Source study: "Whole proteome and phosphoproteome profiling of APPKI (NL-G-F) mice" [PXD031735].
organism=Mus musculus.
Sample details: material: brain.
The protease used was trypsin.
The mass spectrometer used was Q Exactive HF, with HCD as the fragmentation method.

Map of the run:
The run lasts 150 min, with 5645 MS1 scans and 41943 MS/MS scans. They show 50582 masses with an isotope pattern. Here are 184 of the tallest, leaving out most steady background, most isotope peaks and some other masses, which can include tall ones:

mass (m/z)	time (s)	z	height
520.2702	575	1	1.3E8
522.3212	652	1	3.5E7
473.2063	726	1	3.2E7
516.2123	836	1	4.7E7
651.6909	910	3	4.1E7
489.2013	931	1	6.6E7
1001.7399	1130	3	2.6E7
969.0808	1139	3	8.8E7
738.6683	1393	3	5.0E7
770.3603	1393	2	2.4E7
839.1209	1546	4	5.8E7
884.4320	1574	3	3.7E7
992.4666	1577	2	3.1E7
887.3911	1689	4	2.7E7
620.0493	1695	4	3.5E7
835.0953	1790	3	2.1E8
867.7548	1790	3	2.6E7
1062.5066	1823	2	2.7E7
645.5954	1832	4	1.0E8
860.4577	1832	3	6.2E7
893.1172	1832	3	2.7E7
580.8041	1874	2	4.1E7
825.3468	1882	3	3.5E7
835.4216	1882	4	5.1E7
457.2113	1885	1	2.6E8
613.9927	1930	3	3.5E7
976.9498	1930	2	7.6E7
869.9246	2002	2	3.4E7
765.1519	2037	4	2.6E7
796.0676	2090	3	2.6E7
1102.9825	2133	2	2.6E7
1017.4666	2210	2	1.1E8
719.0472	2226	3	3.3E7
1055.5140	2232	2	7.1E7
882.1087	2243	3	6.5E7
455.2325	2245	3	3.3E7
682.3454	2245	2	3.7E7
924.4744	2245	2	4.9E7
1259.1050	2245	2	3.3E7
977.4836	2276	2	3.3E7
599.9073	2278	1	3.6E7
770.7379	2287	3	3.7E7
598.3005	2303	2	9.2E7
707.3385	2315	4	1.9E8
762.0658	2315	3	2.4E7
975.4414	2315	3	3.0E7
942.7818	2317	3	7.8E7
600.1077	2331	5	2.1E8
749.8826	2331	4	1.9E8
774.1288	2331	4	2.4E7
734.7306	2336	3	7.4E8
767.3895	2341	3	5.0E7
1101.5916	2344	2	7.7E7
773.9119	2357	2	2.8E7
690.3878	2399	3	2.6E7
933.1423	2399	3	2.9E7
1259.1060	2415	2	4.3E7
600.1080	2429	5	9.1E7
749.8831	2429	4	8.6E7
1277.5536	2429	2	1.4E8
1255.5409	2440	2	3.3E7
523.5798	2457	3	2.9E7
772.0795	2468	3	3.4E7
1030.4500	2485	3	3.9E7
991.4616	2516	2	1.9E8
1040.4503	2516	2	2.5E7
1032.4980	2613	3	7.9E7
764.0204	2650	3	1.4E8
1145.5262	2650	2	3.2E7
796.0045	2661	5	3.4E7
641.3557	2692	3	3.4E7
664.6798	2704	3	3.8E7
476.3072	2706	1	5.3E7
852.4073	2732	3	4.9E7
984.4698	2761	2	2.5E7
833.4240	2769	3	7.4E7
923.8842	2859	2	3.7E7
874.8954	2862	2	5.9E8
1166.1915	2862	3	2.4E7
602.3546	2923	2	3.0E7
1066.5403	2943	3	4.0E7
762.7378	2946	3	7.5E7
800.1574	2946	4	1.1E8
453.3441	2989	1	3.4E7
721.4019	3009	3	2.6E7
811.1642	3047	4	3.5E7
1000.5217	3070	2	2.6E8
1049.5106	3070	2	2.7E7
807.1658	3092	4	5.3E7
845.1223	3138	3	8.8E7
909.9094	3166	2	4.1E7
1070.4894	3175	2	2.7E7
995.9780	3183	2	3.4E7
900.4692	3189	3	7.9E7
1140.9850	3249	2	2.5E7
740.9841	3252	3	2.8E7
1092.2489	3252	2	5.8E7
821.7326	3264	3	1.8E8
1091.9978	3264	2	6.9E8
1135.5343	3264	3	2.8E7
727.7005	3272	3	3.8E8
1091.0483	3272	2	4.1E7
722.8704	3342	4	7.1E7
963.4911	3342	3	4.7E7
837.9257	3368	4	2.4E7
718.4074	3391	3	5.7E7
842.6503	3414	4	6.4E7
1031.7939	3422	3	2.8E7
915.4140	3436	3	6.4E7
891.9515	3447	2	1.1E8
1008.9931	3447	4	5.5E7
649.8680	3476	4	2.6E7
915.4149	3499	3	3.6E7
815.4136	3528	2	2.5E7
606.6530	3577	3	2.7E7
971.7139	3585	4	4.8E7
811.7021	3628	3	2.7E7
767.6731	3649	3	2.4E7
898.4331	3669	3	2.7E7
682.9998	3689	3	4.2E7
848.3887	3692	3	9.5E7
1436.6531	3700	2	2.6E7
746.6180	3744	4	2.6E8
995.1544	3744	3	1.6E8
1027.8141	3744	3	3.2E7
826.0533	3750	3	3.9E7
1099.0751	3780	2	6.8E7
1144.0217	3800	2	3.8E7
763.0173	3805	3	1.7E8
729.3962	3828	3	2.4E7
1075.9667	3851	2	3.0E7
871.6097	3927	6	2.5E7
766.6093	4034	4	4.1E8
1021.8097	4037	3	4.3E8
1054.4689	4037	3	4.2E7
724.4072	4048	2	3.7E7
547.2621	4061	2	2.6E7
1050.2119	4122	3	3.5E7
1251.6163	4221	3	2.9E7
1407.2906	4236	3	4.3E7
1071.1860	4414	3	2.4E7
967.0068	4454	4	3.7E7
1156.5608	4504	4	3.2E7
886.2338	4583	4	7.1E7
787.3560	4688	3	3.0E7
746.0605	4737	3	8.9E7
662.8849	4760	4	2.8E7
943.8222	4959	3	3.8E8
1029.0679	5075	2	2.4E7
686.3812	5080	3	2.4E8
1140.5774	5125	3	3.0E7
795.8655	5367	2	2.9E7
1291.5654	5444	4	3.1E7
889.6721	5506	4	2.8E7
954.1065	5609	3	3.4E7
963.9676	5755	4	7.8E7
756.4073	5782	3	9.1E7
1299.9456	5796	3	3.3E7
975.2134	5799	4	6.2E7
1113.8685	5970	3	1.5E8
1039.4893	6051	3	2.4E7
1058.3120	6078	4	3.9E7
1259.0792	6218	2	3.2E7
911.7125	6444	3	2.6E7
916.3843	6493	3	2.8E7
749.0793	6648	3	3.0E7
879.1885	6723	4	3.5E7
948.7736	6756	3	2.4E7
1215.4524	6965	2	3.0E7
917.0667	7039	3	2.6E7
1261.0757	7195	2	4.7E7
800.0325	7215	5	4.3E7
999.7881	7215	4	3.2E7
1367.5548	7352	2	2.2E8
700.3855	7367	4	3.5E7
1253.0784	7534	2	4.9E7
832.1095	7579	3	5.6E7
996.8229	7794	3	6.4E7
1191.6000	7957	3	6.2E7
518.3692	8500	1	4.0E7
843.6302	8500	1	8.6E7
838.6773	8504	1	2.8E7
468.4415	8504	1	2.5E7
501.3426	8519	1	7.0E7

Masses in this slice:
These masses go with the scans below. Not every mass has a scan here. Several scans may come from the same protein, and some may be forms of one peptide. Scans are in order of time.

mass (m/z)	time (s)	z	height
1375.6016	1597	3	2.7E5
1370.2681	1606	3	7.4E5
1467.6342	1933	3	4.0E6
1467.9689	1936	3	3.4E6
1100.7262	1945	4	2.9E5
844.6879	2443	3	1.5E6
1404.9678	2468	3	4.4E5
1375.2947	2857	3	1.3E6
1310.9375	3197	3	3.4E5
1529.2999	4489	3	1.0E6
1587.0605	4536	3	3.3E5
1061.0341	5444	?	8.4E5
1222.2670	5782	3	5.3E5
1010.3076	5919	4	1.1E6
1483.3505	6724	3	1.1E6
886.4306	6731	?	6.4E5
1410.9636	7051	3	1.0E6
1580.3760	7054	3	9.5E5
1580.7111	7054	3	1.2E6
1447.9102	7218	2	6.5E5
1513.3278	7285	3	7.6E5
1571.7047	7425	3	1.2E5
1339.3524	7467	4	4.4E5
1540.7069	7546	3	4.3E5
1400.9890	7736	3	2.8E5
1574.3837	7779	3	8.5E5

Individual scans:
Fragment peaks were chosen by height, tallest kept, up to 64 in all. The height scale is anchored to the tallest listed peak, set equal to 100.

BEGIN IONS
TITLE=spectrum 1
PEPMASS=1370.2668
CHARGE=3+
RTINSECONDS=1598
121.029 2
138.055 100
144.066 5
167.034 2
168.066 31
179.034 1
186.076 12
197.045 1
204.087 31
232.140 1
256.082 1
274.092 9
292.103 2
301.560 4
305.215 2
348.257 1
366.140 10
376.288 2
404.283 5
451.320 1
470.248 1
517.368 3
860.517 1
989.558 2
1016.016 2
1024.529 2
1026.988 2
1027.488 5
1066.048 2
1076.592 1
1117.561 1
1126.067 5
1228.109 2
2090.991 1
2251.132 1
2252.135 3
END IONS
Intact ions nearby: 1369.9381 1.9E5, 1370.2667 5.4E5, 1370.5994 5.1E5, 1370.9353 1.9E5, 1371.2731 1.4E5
Assignments: HexNAc fragment 138.055; HexNAc fragment 144.066; HexNAc-2H2O 168.066; HexNAc-H2O 186.076; HexNAc 204.087; y2 232.140; intact tag 305.215; HexHexNAc 366.140; a1 376.288; b1 404.283; y4 470.248; b2 517.368; b5 860.517; b6 989.558; Y0²⁺ 1024.529; b7 1076.592; Y1²⁺ 1126.067; Y1 2251.132; Y1 13C 2252.135
Matches:
1. [TMTpro]-VLTNQESPYQNHTGR, glycosylated (about 2061 Da of glycan, composition uncertain) [high, 90%]
Protein: Complement C1q subcomponent subunit A (C1qa, P98086)

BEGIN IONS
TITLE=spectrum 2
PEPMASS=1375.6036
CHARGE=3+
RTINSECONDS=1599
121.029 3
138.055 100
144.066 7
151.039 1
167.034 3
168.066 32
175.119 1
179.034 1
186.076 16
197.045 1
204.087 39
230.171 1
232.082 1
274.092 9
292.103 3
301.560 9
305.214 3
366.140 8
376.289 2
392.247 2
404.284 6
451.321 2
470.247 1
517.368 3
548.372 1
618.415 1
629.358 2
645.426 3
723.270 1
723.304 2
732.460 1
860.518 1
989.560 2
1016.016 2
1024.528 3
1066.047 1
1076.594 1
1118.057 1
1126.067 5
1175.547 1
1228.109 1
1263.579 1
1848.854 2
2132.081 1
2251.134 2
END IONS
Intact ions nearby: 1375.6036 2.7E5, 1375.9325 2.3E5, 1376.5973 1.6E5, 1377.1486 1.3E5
Assignments: HexNAc fragment 138.055; HexNAc fragment 144.066; HexNAc-2H2O 168.066; y1 175.119; HexNAc-H2O 186.076; HexNAc 204.087; NeuAc-H2O 274.092; NeuAc 292.103; intact tag 305.214; HexHexNAc 366.140; a1 376.289; b1 404.284; y4 470.247; b2 517.368; b3 618.415; b4 732.460; b5 860.518; b6 989.560; Y0²⁺ 1024.528; b7 1076.594; Y1²⁺ 1126.067; Y1 2251.134
Matches:
1. [TMTpro]-VLTNQESPYQN[Glycan:HexNAc4Hex6NeuAc1]HTGR as its M+1 isotope [high, 90%]
Protein: Complement C1q subcomponent subunit A (C1qa, P98086)

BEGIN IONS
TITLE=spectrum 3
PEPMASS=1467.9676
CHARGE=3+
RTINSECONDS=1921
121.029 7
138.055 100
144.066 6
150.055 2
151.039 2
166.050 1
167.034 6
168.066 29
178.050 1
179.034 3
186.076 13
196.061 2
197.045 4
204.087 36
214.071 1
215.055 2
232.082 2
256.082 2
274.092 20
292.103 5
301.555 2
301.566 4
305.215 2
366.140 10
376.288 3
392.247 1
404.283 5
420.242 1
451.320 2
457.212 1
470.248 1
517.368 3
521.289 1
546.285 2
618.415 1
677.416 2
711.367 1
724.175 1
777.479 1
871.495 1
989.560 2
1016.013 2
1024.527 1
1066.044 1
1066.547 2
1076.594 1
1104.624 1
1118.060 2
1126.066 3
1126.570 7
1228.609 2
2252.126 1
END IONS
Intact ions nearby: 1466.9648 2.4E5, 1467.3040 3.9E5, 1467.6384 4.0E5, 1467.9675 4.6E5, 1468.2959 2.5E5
Assignments: HexNAc fragment 138.055; HexNAc fragment 144.066; HexNAc-2H2O 168.066; HexNAc-H2O 186.076; HexNAc 204.087; intact tag 305.215; HexHexNAc 366.140; a1 376.288; b1 404.283; y4 470.248; b2 517.368; b3 618.415; b6 989.560; Y0²⁺ 1024.527; b7 1076.594; Y1²⁺ 1126.066; Y1²⁺ 13C 1126.570
Matches:
1. [TMTpro]-VLTNQESPYQNHTGR plus an N-glycan near 2353 Da; its composition is open, taking the precursor as the M+1 isotope peak [high, 90%]
Protein: Complement C1q subcomponent subunit A (C1qa, P98086)

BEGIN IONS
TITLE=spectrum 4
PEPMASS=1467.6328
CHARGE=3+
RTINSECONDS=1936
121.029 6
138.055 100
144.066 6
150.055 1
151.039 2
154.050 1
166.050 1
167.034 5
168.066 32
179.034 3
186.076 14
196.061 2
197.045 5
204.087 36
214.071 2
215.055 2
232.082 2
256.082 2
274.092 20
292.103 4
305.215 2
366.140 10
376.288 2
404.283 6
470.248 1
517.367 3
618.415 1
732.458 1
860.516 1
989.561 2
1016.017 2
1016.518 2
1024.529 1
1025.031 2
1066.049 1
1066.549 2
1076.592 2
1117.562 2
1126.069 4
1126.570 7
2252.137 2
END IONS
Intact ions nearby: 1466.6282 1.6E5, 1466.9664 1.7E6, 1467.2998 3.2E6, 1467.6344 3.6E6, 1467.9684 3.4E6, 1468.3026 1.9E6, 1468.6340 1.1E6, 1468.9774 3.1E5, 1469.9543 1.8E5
Assignments: HexNAc fragment 138.055; HexNAc fragment 144.066; HexNAc-2H2O 168.066; HexNAc-H2O 186.076; HexNAc 204.087; intact tag 305.215; HexHexNAc 366.140; a1 376.288; b1 404.283; y4 470.248; b2 517.367; b3 618.415; b4 732.458; b5 860.516; b6 989.561; Y0²⁺ 1024.529; Y0²⁺ 13C 1025.031; b7 1076.592; Y1²⁺ 1126.069; Y1²⁺ 13C 1126.570
Matches:
1. [TMTpro]-VLTNQESPYQNHTGR, glycosylated (about 2353 Da of glycan, composition uncertain) [high, 90%]
Protein: Complement C1q subcomponent subunit A (C1qa, P98086)

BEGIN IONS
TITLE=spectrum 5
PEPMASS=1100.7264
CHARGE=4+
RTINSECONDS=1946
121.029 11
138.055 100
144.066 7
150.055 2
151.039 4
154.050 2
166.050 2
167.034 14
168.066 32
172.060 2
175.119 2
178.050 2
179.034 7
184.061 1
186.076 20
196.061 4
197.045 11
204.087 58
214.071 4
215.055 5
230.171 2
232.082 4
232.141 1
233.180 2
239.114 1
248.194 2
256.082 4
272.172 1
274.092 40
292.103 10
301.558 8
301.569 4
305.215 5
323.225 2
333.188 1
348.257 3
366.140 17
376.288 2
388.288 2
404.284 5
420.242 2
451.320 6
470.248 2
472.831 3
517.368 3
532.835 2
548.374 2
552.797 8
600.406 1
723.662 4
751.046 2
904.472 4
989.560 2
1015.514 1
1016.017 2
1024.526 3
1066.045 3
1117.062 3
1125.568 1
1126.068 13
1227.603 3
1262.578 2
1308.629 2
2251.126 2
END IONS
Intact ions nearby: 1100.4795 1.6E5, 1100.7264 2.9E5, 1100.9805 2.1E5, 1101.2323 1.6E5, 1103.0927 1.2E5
Assignments: HexNAc fragment 138.055; HexNAc fragment 144.066; HexNAc-2H2O 168.066; y1 175.119; HexNAc-H2O 186.076; HexNAc 204.087; y2 232.141; int HT 239.114; NeuAc-H2O 274.092; NeuAc 292.103; intact tag 305.215; y3 333.188; HexHexNAc 366.140; a1 376.288; b1 404.284; y4 470.248; b2 517.368; b3-H2O 600.406; Y1³⁺ 751.046; b6 989.560; Y0²⁺ 1024.526; Y1²⁺ 1126.068; Y2²⁺ 1227.603; Y3²⁺ 1308.629; Y1 2251.126
Matches:
1. [TMTpro]-VLTNQESPYQNHTGR, glycosylated (about 2352 Da of glycan, composition uncertain) [high, 90%]
Protein: Complement C1q subcomponent subunit A (C1qa, P98086)

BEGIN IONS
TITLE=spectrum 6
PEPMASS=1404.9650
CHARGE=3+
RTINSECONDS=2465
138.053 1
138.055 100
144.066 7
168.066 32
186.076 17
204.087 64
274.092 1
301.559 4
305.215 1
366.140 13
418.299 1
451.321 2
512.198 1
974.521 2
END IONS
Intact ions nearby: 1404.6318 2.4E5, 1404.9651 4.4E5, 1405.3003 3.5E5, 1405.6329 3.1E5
Assignments: -
Matches: unassigned

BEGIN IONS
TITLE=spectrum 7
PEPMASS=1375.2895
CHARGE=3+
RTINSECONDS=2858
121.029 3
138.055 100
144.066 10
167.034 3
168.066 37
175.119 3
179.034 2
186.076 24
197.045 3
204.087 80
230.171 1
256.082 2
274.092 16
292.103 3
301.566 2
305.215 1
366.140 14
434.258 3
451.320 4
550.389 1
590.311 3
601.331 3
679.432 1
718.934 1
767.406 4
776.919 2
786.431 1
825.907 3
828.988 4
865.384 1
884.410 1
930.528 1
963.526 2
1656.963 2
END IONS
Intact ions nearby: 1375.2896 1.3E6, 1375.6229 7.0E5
Assignments: HexNAc fragment 138.055; HexNAc fragment 144.066; HexNAc-2H2O 168.066; HexNAc-H2O 186.076; HexNAc 204.087; intact tag 305.215; HexHexNAc 366.140; y1 451.320; y2 550.389; y3 679.432; Y1²⁺ 828.988; Y2²⁺ 930.528; Y1 1656.963
Matches:
1. [TMTpro]-ANATIEVK[TMTpro] plus an N-glycan near 2670 Da; its composition is open [high, 90%]
Protein: Neuroplastin (Nptn, P97300)

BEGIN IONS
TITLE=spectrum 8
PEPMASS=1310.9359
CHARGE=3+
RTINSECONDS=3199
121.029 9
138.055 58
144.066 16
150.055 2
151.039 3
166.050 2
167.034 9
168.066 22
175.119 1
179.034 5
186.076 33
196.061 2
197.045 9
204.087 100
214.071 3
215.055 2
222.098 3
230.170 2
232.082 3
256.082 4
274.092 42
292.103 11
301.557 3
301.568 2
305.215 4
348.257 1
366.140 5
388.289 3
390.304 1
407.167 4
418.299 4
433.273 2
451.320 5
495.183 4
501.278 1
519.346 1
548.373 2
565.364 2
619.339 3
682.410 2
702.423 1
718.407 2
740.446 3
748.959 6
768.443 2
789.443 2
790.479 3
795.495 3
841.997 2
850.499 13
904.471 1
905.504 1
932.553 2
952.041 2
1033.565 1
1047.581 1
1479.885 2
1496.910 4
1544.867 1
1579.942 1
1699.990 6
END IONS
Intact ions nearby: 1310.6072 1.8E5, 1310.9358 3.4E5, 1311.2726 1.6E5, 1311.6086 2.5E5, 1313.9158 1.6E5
Assignments: HexNAc fragment 138.055; HexNAc fragment 144.066; HexNAc-2H2O 168.066; HexNAc-H2O 186.076; HexNAc 204.087; NeuAc-H2O 274.092; NeuAc 292.103; intact tag 305.215; HexHexNAc 366.140; a1 390.304; b1 418.299; y1 451.320; b2 519.346; y2 565.364; b3 682.410; y3 702.423; Y0²⁺ 748.959; b4 795.495; Y1²⁺ 850.499; b5 932.553; Y2²⁺ 952.041; Y0 1496.910; Y1 1699.990
Matches:
1. [TMTpro]-ITYLHNK[TMTpro] plus an N-glycan near 2434 Da; its composition is open [high, 90%]
Protein: Leucine-rich repeat transmembrane neuronal protein 4 (Lrrtm4, Q80XG9)

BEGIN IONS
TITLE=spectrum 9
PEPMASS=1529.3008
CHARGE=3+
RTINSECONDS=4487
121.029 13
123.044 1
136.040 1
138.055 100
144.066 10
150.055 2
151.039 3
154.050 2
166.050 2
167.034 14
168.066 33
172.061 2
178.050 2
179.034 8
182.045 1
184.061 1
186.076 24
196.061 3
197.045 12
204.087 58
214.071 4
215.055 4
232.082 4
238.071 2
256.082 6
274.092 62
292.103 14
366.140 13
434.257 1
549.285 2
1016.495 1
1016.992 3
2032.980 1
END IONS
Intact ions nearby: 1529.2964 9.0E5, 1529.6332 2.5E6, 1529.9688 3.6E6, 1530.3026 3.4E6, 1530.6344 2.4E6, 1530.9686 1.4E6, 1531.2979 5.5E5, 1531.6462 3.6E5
Assignments: -
Matches: not identified

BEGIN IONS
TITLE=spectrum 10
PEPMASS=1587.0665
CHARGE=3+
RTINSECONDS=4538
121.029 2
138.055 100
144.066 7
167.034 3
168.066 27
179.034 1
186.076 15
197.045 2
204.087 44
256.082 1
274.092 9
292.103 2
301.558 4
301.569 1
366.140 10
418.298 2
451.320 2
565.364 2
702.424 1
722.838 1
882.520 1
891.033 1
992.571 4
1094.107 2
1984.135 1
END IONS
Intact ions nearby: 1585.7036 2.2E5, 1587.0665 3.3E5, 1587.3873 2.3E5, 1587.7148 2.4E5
Assignments: HexNAc fragment 138.055; HexNAc fragment 144.066; HexNAc-2H2O 168.066; HexNAc-H2O 186.076; HexNAc 204.087; NeuAc-H2O 274.092; NeuAc 292.103; HexHexNAc 366.140; b1 418.298; y1 451.320; y2 565.364; y3 702.424; Y0²⁺ 891.033; Y1²⁺ 992.571; Y2²⁺ 1094.107; Y1 1984.135
Matches:
1. [TMTpro]-LVNSTFLHNK[TMTpro] with an N-glycan of about 2977 Da, composition not settled, taking the precursor as the M+1 isotope peak [high, 90%]
Protein: Synaptic vesicle glycoprotein 2A (Sv2a, Q9JIS5)

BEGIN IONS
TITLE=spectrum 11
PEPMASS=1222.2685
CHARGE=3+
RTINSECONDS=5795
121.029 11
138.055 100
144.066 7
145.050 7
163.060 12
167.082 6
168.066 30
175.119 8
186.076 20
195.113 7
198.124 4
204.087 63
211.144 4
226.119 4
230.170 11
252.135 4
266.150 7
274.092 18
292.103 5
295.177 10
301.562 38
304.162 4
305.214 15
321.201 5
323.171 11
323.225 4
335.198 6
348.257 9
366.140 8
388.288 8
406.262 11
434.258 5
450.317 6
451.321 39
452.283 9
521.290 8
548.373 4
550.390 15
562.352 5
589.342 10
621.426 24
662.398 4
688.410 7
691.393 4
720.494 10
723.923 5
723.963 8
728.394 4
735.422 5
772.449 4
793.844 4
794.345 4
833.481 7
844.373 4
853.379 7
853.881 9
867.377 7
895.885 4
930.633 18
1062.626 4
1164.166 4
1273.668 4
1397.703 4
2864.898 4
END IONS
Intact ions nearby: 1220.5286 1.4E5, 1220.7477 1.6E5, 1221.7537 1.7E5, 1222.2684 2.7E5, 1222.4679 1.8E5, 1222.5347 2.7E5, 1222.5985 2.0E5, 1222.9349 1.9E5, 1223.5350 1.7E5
Assignments: HexNAc fragment 138.055; HexNAc fragment 144.066; HexNAc-2H2O 168.066; HexNAc-H2O 186.076; int QP-CO 198.124; HexNAc 204.087; int PL 211.144; int QP 226.119; b2²⁺ 295.177; intact tag 305.214; HexHexNAc 366.140; y1 451.321; b1 452.283; y2 550.390; b2 589.342; y3 621.426; b3 688.410; y4 720.494; y6 930.633; Y0²⁺ 1062.626; Y1²⁺ 1164.166; b8-H2O 1273.668
Matches:
1. [TMTpro]-FHVNYTQPLVAVK[TMTpro], glycosylated (about 1541 Da of glycan, composition uncertain) [high, 90%]
Protein: Sodium/potassium-transporting ATPase subunit beta-2 (Atp1b2, P14231)

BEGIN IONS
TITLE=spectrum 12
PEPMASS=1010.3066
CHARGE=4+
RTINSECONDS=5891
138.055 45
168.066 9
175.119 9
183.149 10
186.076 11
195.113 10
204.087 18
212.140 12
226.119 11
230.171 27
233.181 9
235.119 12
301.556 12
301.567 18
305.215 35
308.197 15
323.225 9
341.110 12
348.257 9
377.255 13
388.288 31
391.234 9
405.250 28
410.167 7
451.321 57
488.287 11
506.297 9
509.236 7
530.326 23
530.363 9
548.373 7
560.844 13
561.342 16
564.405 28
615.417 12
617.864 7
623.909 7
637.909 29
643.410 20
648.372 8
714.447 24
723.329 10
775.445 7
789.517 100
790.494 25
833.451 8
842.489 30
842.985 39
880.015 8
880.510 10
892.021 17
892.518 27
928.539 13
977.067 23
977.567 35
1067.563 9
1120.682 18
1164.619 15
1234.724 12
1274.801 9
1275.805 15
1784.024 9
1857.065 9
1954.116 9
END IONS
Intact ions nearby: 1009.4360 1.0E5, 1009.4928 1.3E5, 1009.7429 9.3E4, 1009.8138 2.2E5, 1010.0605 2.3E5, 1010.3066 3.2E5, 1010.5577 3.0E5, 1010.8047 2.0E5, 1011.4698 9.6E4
Assignments: HexNAc fragment 138.055; HexNAc-2H2O 168.066; HexNAc-H2O 186.076; HexNAc 204.087; intact tag 305.215; y1 451.321; y12²⁺ 842.489; y12²⁺ 13C 842.985; y13²⁺ 892.021; Y2⁴⁺ 892.518; y15²⁺ 977.067; y15²⁺ 13C 977.567; Y2²⁺ 1784.024; Y2+Fuc²⁺ 1857.065
Matches:
1. [TMTpro]-LM[Oxidation]GPK[TMTpro]GVAVDRNGHIIVVDNK[TMTpro] with an N-glycan of about 876 Da, composition not settled, taking the precursor as the M+1 isotope peak [high, 90%]
Protein: Tripartite motif-containing protein 3 (Trim3, Q9R1R2)

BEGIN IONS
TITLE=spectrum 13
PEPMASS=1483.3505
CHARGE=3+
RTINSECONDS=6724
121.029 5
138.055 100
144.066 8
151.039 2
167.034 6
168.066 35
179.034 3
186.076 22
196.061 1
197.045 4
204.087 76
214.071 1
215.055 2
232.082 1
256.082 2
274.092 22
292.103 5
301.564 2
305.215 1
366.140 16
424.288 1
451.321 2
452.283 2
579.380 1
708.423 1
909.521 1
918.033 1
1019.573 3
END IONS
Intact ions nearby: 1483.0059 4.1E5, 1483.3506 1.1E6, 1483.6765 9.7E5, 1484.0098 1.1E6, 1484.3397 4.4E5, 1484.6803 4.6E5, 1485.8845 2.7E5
Assignments: HexNAc fragment 138.055; HexNAc fragment 144.066; HexNAc-2H2O 168.066; HexNAc-H2O 186.076; HexNAc 204.087; NeuAc-H2O 274.092; NeuAc 292.103; intact tag 305.215; HexHexNAc 366.140; a1 424.288; y1 451.321; b1 452.283; y2 579.380; y3 708.423; Y0²⁺ 918.033; Y1²⁺ 1019.573
Matches:
1. [TMTpro]-FINSTFLEQK[TMTpro] carrying about 2612 Da of N-glycan of unsettled composition, taking the precursor as the M+1 isotope peak [high, 90%]
Protein: Synaptic vesicle glycoprotein 2B (Sv2b, Q8BG39)

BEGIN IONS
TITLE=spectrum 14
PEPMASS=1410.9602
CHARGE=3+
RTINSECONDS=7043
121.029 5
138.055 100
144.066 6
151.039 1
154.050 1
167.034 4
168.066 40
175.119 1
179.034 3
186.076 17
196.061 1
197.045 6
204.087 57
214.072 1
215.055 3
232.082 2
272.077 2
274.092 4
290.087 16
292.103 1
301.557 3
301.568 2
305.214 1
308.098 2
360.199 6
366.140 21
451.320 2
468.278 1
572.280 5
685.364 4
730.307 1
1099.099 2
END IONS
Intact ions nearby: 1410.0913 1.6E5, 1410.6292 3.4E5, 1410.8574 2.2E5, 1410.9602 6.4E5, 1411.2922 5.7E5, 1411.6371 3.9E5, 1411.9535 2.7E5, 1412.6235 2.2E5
Assignments: -
Matches: no peptide assigned

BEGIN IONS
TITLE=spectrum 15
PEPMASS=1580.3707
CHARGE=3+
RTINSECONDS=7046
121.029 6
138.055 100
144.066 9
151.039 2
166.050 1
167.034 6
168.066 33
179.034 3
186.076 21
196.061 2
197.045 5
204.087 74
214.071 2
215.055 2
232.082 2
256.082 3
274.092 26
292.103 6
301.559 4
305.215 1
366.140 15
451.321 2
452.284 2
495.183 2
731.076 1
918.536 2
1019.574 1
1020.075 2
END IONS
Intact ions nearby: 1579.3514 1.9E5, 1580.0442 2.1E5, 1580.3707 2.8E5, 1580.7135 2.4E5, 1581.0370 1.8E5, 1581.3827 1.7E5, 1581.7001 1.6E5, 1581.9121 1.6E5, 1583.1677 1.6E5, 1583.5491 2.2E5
Assignments: -
Matches: not identified

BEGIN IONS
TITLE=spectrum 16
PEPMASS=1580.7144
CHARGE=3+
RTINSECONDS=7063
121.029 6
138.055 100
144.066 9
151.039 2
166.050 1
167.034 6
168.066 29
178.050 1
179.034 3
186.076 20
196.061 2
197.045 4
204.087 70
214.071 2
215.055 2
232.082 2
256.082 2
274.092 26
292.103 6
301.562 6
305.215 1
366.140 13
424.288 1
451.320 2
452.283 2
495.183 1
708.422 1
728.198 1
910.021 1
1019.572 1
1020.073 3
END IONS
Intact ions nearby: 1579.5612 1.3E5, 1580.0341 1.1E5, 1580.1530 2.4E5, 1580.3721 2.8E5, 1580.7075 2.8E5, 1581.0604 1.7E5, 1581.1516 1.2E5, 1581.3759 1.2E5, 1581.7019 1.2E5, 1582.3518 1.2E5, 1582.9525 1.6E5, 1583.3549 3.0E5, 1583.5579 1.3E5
Assignments: -
Matches: no peptide assigned

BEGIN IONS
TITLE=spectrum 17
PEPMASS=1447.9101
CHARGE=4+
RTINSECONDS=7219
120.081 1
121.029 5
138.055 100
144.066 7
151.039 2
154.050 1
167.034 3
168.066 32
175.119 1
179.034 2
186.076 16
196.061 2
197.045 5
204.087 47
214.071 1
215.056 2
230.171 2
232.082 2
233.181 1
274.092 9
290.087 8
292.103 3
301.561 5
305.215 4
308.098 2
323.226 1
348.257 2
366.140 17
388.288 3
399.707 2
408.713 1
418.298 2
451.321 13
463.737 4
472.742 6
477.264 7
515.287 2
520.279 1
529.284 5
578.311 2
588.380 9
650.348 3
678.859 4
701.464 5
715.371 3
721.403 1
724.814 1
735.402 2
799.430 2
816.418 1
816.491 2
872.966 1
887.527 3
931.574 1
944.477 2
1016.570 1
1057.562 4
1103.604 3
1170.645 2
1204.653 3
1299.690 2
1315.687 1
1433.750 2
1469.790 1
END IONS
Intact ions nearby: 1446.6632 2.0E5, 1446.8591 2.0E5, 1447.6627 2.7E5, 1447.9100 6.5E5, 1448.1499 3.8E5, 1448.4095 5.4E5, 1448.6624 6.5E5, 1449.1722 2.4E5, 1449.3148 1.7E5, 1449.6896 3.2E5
Assignments: -
Matches: unassigned

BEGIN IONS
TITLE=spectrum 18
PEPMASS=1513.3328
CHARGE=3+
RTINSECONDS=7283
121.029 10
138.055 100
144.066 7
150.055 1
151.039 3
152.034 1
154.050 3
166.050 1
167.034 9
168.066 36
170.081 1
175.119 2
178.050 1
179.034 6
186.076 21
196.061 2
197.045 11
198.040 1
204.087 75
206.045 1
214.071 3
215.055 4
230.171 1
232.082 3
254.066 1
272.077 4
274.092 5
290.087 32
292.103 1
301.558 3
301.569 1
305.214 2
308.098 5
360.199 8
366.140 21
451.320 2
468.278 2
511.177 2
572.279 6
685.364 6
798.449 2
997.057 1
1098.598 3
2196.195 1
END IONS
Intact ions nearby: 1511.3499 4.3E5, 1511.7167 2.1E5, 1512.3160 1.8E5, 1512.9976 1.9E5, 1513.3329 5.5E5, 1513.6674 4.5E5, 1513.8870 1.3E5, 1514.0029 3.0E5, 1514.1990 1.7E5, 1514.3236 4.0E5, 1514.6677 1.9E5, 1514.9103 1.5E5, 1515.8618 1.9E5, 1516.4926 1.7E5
Assignments: HexNAc fragment 138.055; HexNAc fragment 144.066; HexNAc-2H2O 168.066; y1 175.119; HexNAc-H2O 186.076; HexNAc 204.087; NeuAc-H2O 274.092; NeuGc-H2O 290.087; NeuAc 292.103; intact tag 305.214; NeuGc 308.098; y3 360.199; HexHexNAc 366.140; b1 468.278; y5 572.279; y6 685.364; y7 798.449; Y0²⁺ 997.057; Y1²⁺ 1098.598; Y1 2196.195
Matches:
1. [TMTpro]-YTGN[Glycan:HexNAc4Hex7NeuAc1NeuGc1]ASALLILPDQGR [high, 90%]
Protein: Serine protease inhibitor A3K (Serpina3k, P07759)

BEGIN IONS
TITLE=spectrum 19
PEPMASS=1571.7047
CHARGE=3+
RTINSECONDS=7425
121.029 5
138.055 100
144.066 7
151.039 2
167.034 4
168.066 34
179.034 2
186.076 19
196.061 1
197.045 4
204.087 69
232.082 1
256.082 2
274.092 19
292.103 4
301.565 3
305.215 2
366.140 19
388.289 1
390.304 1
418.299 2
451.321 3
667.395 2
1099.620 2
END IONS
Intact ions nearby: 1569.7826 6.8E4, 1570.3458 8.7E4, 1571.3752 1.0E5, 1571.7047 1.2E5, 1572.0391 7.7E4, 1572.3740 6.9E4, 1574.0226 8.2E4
Assignments: -
Matches: unidentified

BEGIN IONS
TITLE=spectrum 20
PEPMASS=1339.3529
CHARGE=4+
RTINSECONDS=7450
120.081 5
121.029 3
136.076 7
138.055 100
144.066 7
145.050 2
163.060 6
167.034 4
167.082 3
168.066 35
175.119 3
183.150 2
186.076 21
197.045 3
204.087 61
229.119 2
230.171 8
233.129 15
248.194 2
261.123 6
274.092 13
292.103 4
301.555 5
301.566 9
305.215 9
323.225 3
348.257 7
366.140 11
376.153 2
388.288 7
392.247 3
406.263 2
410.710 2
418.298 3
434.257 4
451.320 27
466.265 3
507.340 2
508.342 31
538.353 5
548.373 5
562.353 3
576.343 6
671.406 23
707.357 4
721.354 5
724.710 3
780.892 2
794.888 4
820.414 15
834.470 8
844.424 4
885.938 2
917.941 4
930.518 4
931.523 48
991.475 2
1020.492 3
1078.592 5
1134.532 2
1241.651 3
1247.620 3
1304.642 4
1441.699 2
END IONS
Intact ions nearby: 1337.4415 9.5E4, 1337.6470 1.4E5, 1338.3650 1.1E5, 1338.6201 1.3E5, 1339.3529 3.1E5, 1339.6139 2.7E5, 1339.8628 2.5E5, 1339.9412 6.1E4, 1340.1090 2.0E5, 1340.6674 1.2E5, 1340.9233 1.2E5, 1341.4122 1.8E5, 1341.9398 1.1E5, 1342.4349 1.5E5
Assignments: -
Matches: no confident match

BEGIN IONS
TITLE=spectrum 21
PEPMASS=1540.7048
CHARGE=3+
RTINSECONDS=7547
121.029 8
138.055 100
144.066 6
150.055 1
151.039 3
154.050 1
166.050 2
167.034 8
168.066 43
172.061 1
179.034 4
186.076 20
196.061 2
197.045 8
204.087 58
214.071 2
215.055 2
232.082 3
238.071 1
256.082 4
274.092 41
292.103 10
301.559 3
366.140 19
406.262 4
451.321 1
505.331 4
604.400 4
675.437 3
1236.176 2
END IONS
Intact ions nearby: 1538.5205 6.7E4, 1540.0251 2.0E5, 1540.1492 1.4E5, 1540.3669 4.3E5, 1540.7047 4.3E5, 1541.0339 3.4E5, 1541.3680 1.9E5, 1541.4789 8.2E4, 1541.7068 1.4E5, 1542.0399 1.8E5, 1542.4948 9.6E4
Assignments: -
Matches: no peptide assigned

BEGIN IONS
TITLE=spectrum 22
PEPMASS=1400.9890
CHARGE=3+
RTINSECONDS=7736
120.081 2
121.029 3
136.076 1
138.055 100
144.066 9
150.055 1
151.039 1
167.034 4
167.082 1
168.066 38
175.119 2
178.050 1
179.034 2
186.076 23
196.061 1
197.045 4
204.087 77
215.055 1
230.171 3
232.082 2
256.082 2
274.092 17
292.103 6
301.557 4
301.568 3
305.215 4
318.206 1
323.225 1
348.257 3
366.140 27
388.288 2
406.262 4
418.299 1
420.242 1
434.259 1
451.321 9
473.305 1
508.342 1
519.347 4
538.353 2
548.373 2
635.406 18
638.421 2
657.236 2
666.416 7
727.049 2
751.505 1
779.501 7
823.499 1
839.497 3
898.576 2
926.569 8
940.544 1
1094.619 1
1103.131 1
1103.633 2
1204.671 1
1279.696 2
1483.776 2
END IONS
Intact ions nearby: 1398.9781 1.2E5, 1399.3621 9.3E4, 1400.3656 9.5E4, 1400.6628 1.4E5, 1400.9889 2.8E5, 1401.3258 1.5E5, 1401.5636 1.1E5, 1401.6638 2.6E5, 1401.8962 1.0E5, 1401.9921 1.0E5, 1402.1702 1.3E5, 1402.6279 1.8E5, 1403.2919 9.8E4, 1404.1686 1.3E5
Assignments: immonium F 120.081; HexNAc fragment 138.055; HexNAc fragment 144.066; HexNAc-2H2O 168.066; HexNAc-H2O 186.076; HexNAc 204.087; NeuAc-H2O 274.092; NeuAc 292.103; intact tag 305.215; y3²⁺ 318.206; HexHexNAc 366.140; b1 406.262; y1 451.321; b2 519.347; y2 538.353; y3 635.406; a3 638.421; HexHexNAcNeuAc 657.236; b3 666.416; a4 751.505; b4 779.501; y5 839.497; a5 898.576; b5 926.569; y6 940.544; Y0²⁺ 1103.131; Y0²⁺ 13C 1103.633; Y1²⁺ 1204.671; y9 1279.696
Matches:
1. [TMTpro]-TLFLFPN[Glycan:HexNAc2Hex8NeuAc1]QTGFPSK[TMTpro] as its M+2 isotope [high, 90%]
Protein: Brevican core protein (Bcan, Q61361)

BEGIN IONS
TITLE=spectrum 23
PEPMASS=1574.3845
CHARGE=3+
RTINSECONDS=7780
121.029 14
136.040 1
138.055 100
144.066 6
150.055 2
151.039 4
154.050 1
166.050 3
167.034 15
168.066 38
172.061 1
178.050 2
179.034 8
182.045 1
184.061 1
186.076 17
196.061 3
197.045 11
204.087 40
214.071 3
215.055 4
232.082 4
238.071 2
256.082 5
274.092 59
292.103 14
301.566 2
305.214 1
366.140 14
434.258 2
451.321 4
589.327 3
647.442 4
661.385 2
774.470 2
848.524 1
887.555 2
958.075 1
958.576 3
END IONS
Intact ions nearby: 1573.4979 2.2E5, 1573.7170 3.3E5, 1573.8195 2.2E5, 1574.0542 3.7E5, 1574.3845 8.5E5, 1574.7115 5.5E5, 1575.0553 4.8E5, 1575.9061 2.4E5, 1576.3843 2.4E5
Assignments: -
Matches: no peptide assigned

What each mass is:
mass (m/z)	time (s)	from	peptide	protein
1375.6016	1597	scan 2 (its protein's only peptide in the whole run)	[TMTpro]-VLTNQESPYQN[Glycan:HexNAc4Hex6NeuAc1]HTGR as its M+1 isotope	C1qa (rests on one peptide)
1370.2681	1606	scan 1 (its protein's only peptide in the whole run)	[TMTpro]-VLTNQESPYQNHTGR, glycosylated (about 2061 Da of glycan, composition uncertain)	C1qa (rests on one peptide)
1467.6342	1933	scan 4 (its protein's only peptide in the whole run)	[TMTpro]-VLTNQESPYQNHTGR carrying about 2353 Da of N-glycan of unsettled composition	C1qa (rests on one peptide)
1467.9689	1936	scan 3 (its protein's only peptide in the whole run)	[TMTpro]-VLTNQESPYQNHTGR, glycosylated (about 2353 Da of glycan, composition uncertain), taking the precursor as the M+1 isotope peak	C1qa (rests on one peptide)
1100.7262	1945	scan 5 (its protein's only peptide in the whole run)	[TMTpro]-VLTNQESPYQNHTGR with an N-glycan of about 2352 Da, composition not settled	C1qa (rests on one peptide)
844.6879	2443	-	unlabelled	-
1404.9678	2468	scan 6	unlabelled	-
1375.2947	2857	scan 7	[TMTpro]-ANATIEVK[TMTpro] carrying about 2670 Da of N-glycan of unsettled composition	Nptn
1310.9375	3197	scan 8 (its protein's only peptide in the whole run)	[TMTpro]-ITYLHNK[TMTpro] carrying about 2434 Da of N-glycan of unsettled composition	Lrrtm4 (rests on one peptide)
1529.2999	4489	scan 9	unlabelled	-
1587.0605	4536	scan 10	[TMTpro]-LVNSTFLHNK[TMTpro] with an N-glycan of about 2977 Da, composition not settled, taking the precursor as the M+1 isotope peak	Sv2a
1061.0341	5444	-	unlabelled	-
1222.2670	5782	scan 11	[TMTpro]-FHVNYTQPLVAVK[TMTpro], glycosylated (about 1541 Da of glycan, composition uncertain)	Atp1b2
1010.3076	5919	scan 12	[TMTpro]-LM[Oxidation]GPK[TMTpro]GVAVDRNGHIIVVDNK[TMTpro] plus an N-glycan near 876 Da; its composition is open, taking the precursor as the M+1 isotope peak	Trim3
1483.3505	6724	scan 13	[TMTpro]-FINSTFLEQK[TMTpro] carrying about 2612 Da of N-glycan of unsettled composition, taking the precursor as the M+1 isotope peak	Sv2b
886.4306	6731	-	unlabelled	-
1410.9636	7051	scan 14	unlabelled	-
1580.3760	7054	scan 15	unlabelled	-
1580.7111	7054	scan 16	unlabelled	-
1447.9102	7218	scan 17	unlabelled	-
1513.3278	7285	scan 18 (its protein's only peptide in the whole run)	[TMTpro]-YTGN[Glycan:HexNAc4Hex7NeuAc1NeuGc1]ASALLILPDQGR	Serpina3k (rests on one peptide)
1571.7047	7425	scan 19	unlabelled	-
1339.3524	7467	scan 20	unlabelled	-
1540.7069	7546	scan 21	unlabelled	-
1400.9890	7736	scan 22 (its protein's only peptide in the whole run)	[TMTpro]-TLFLFPN[Glycan:HexNAc2Hex8NeuAc1]QTGFPSK[TMTpro] as its M+2 isotope	Bcan (rests on one peptide)
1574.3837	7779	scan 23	unlabelled	-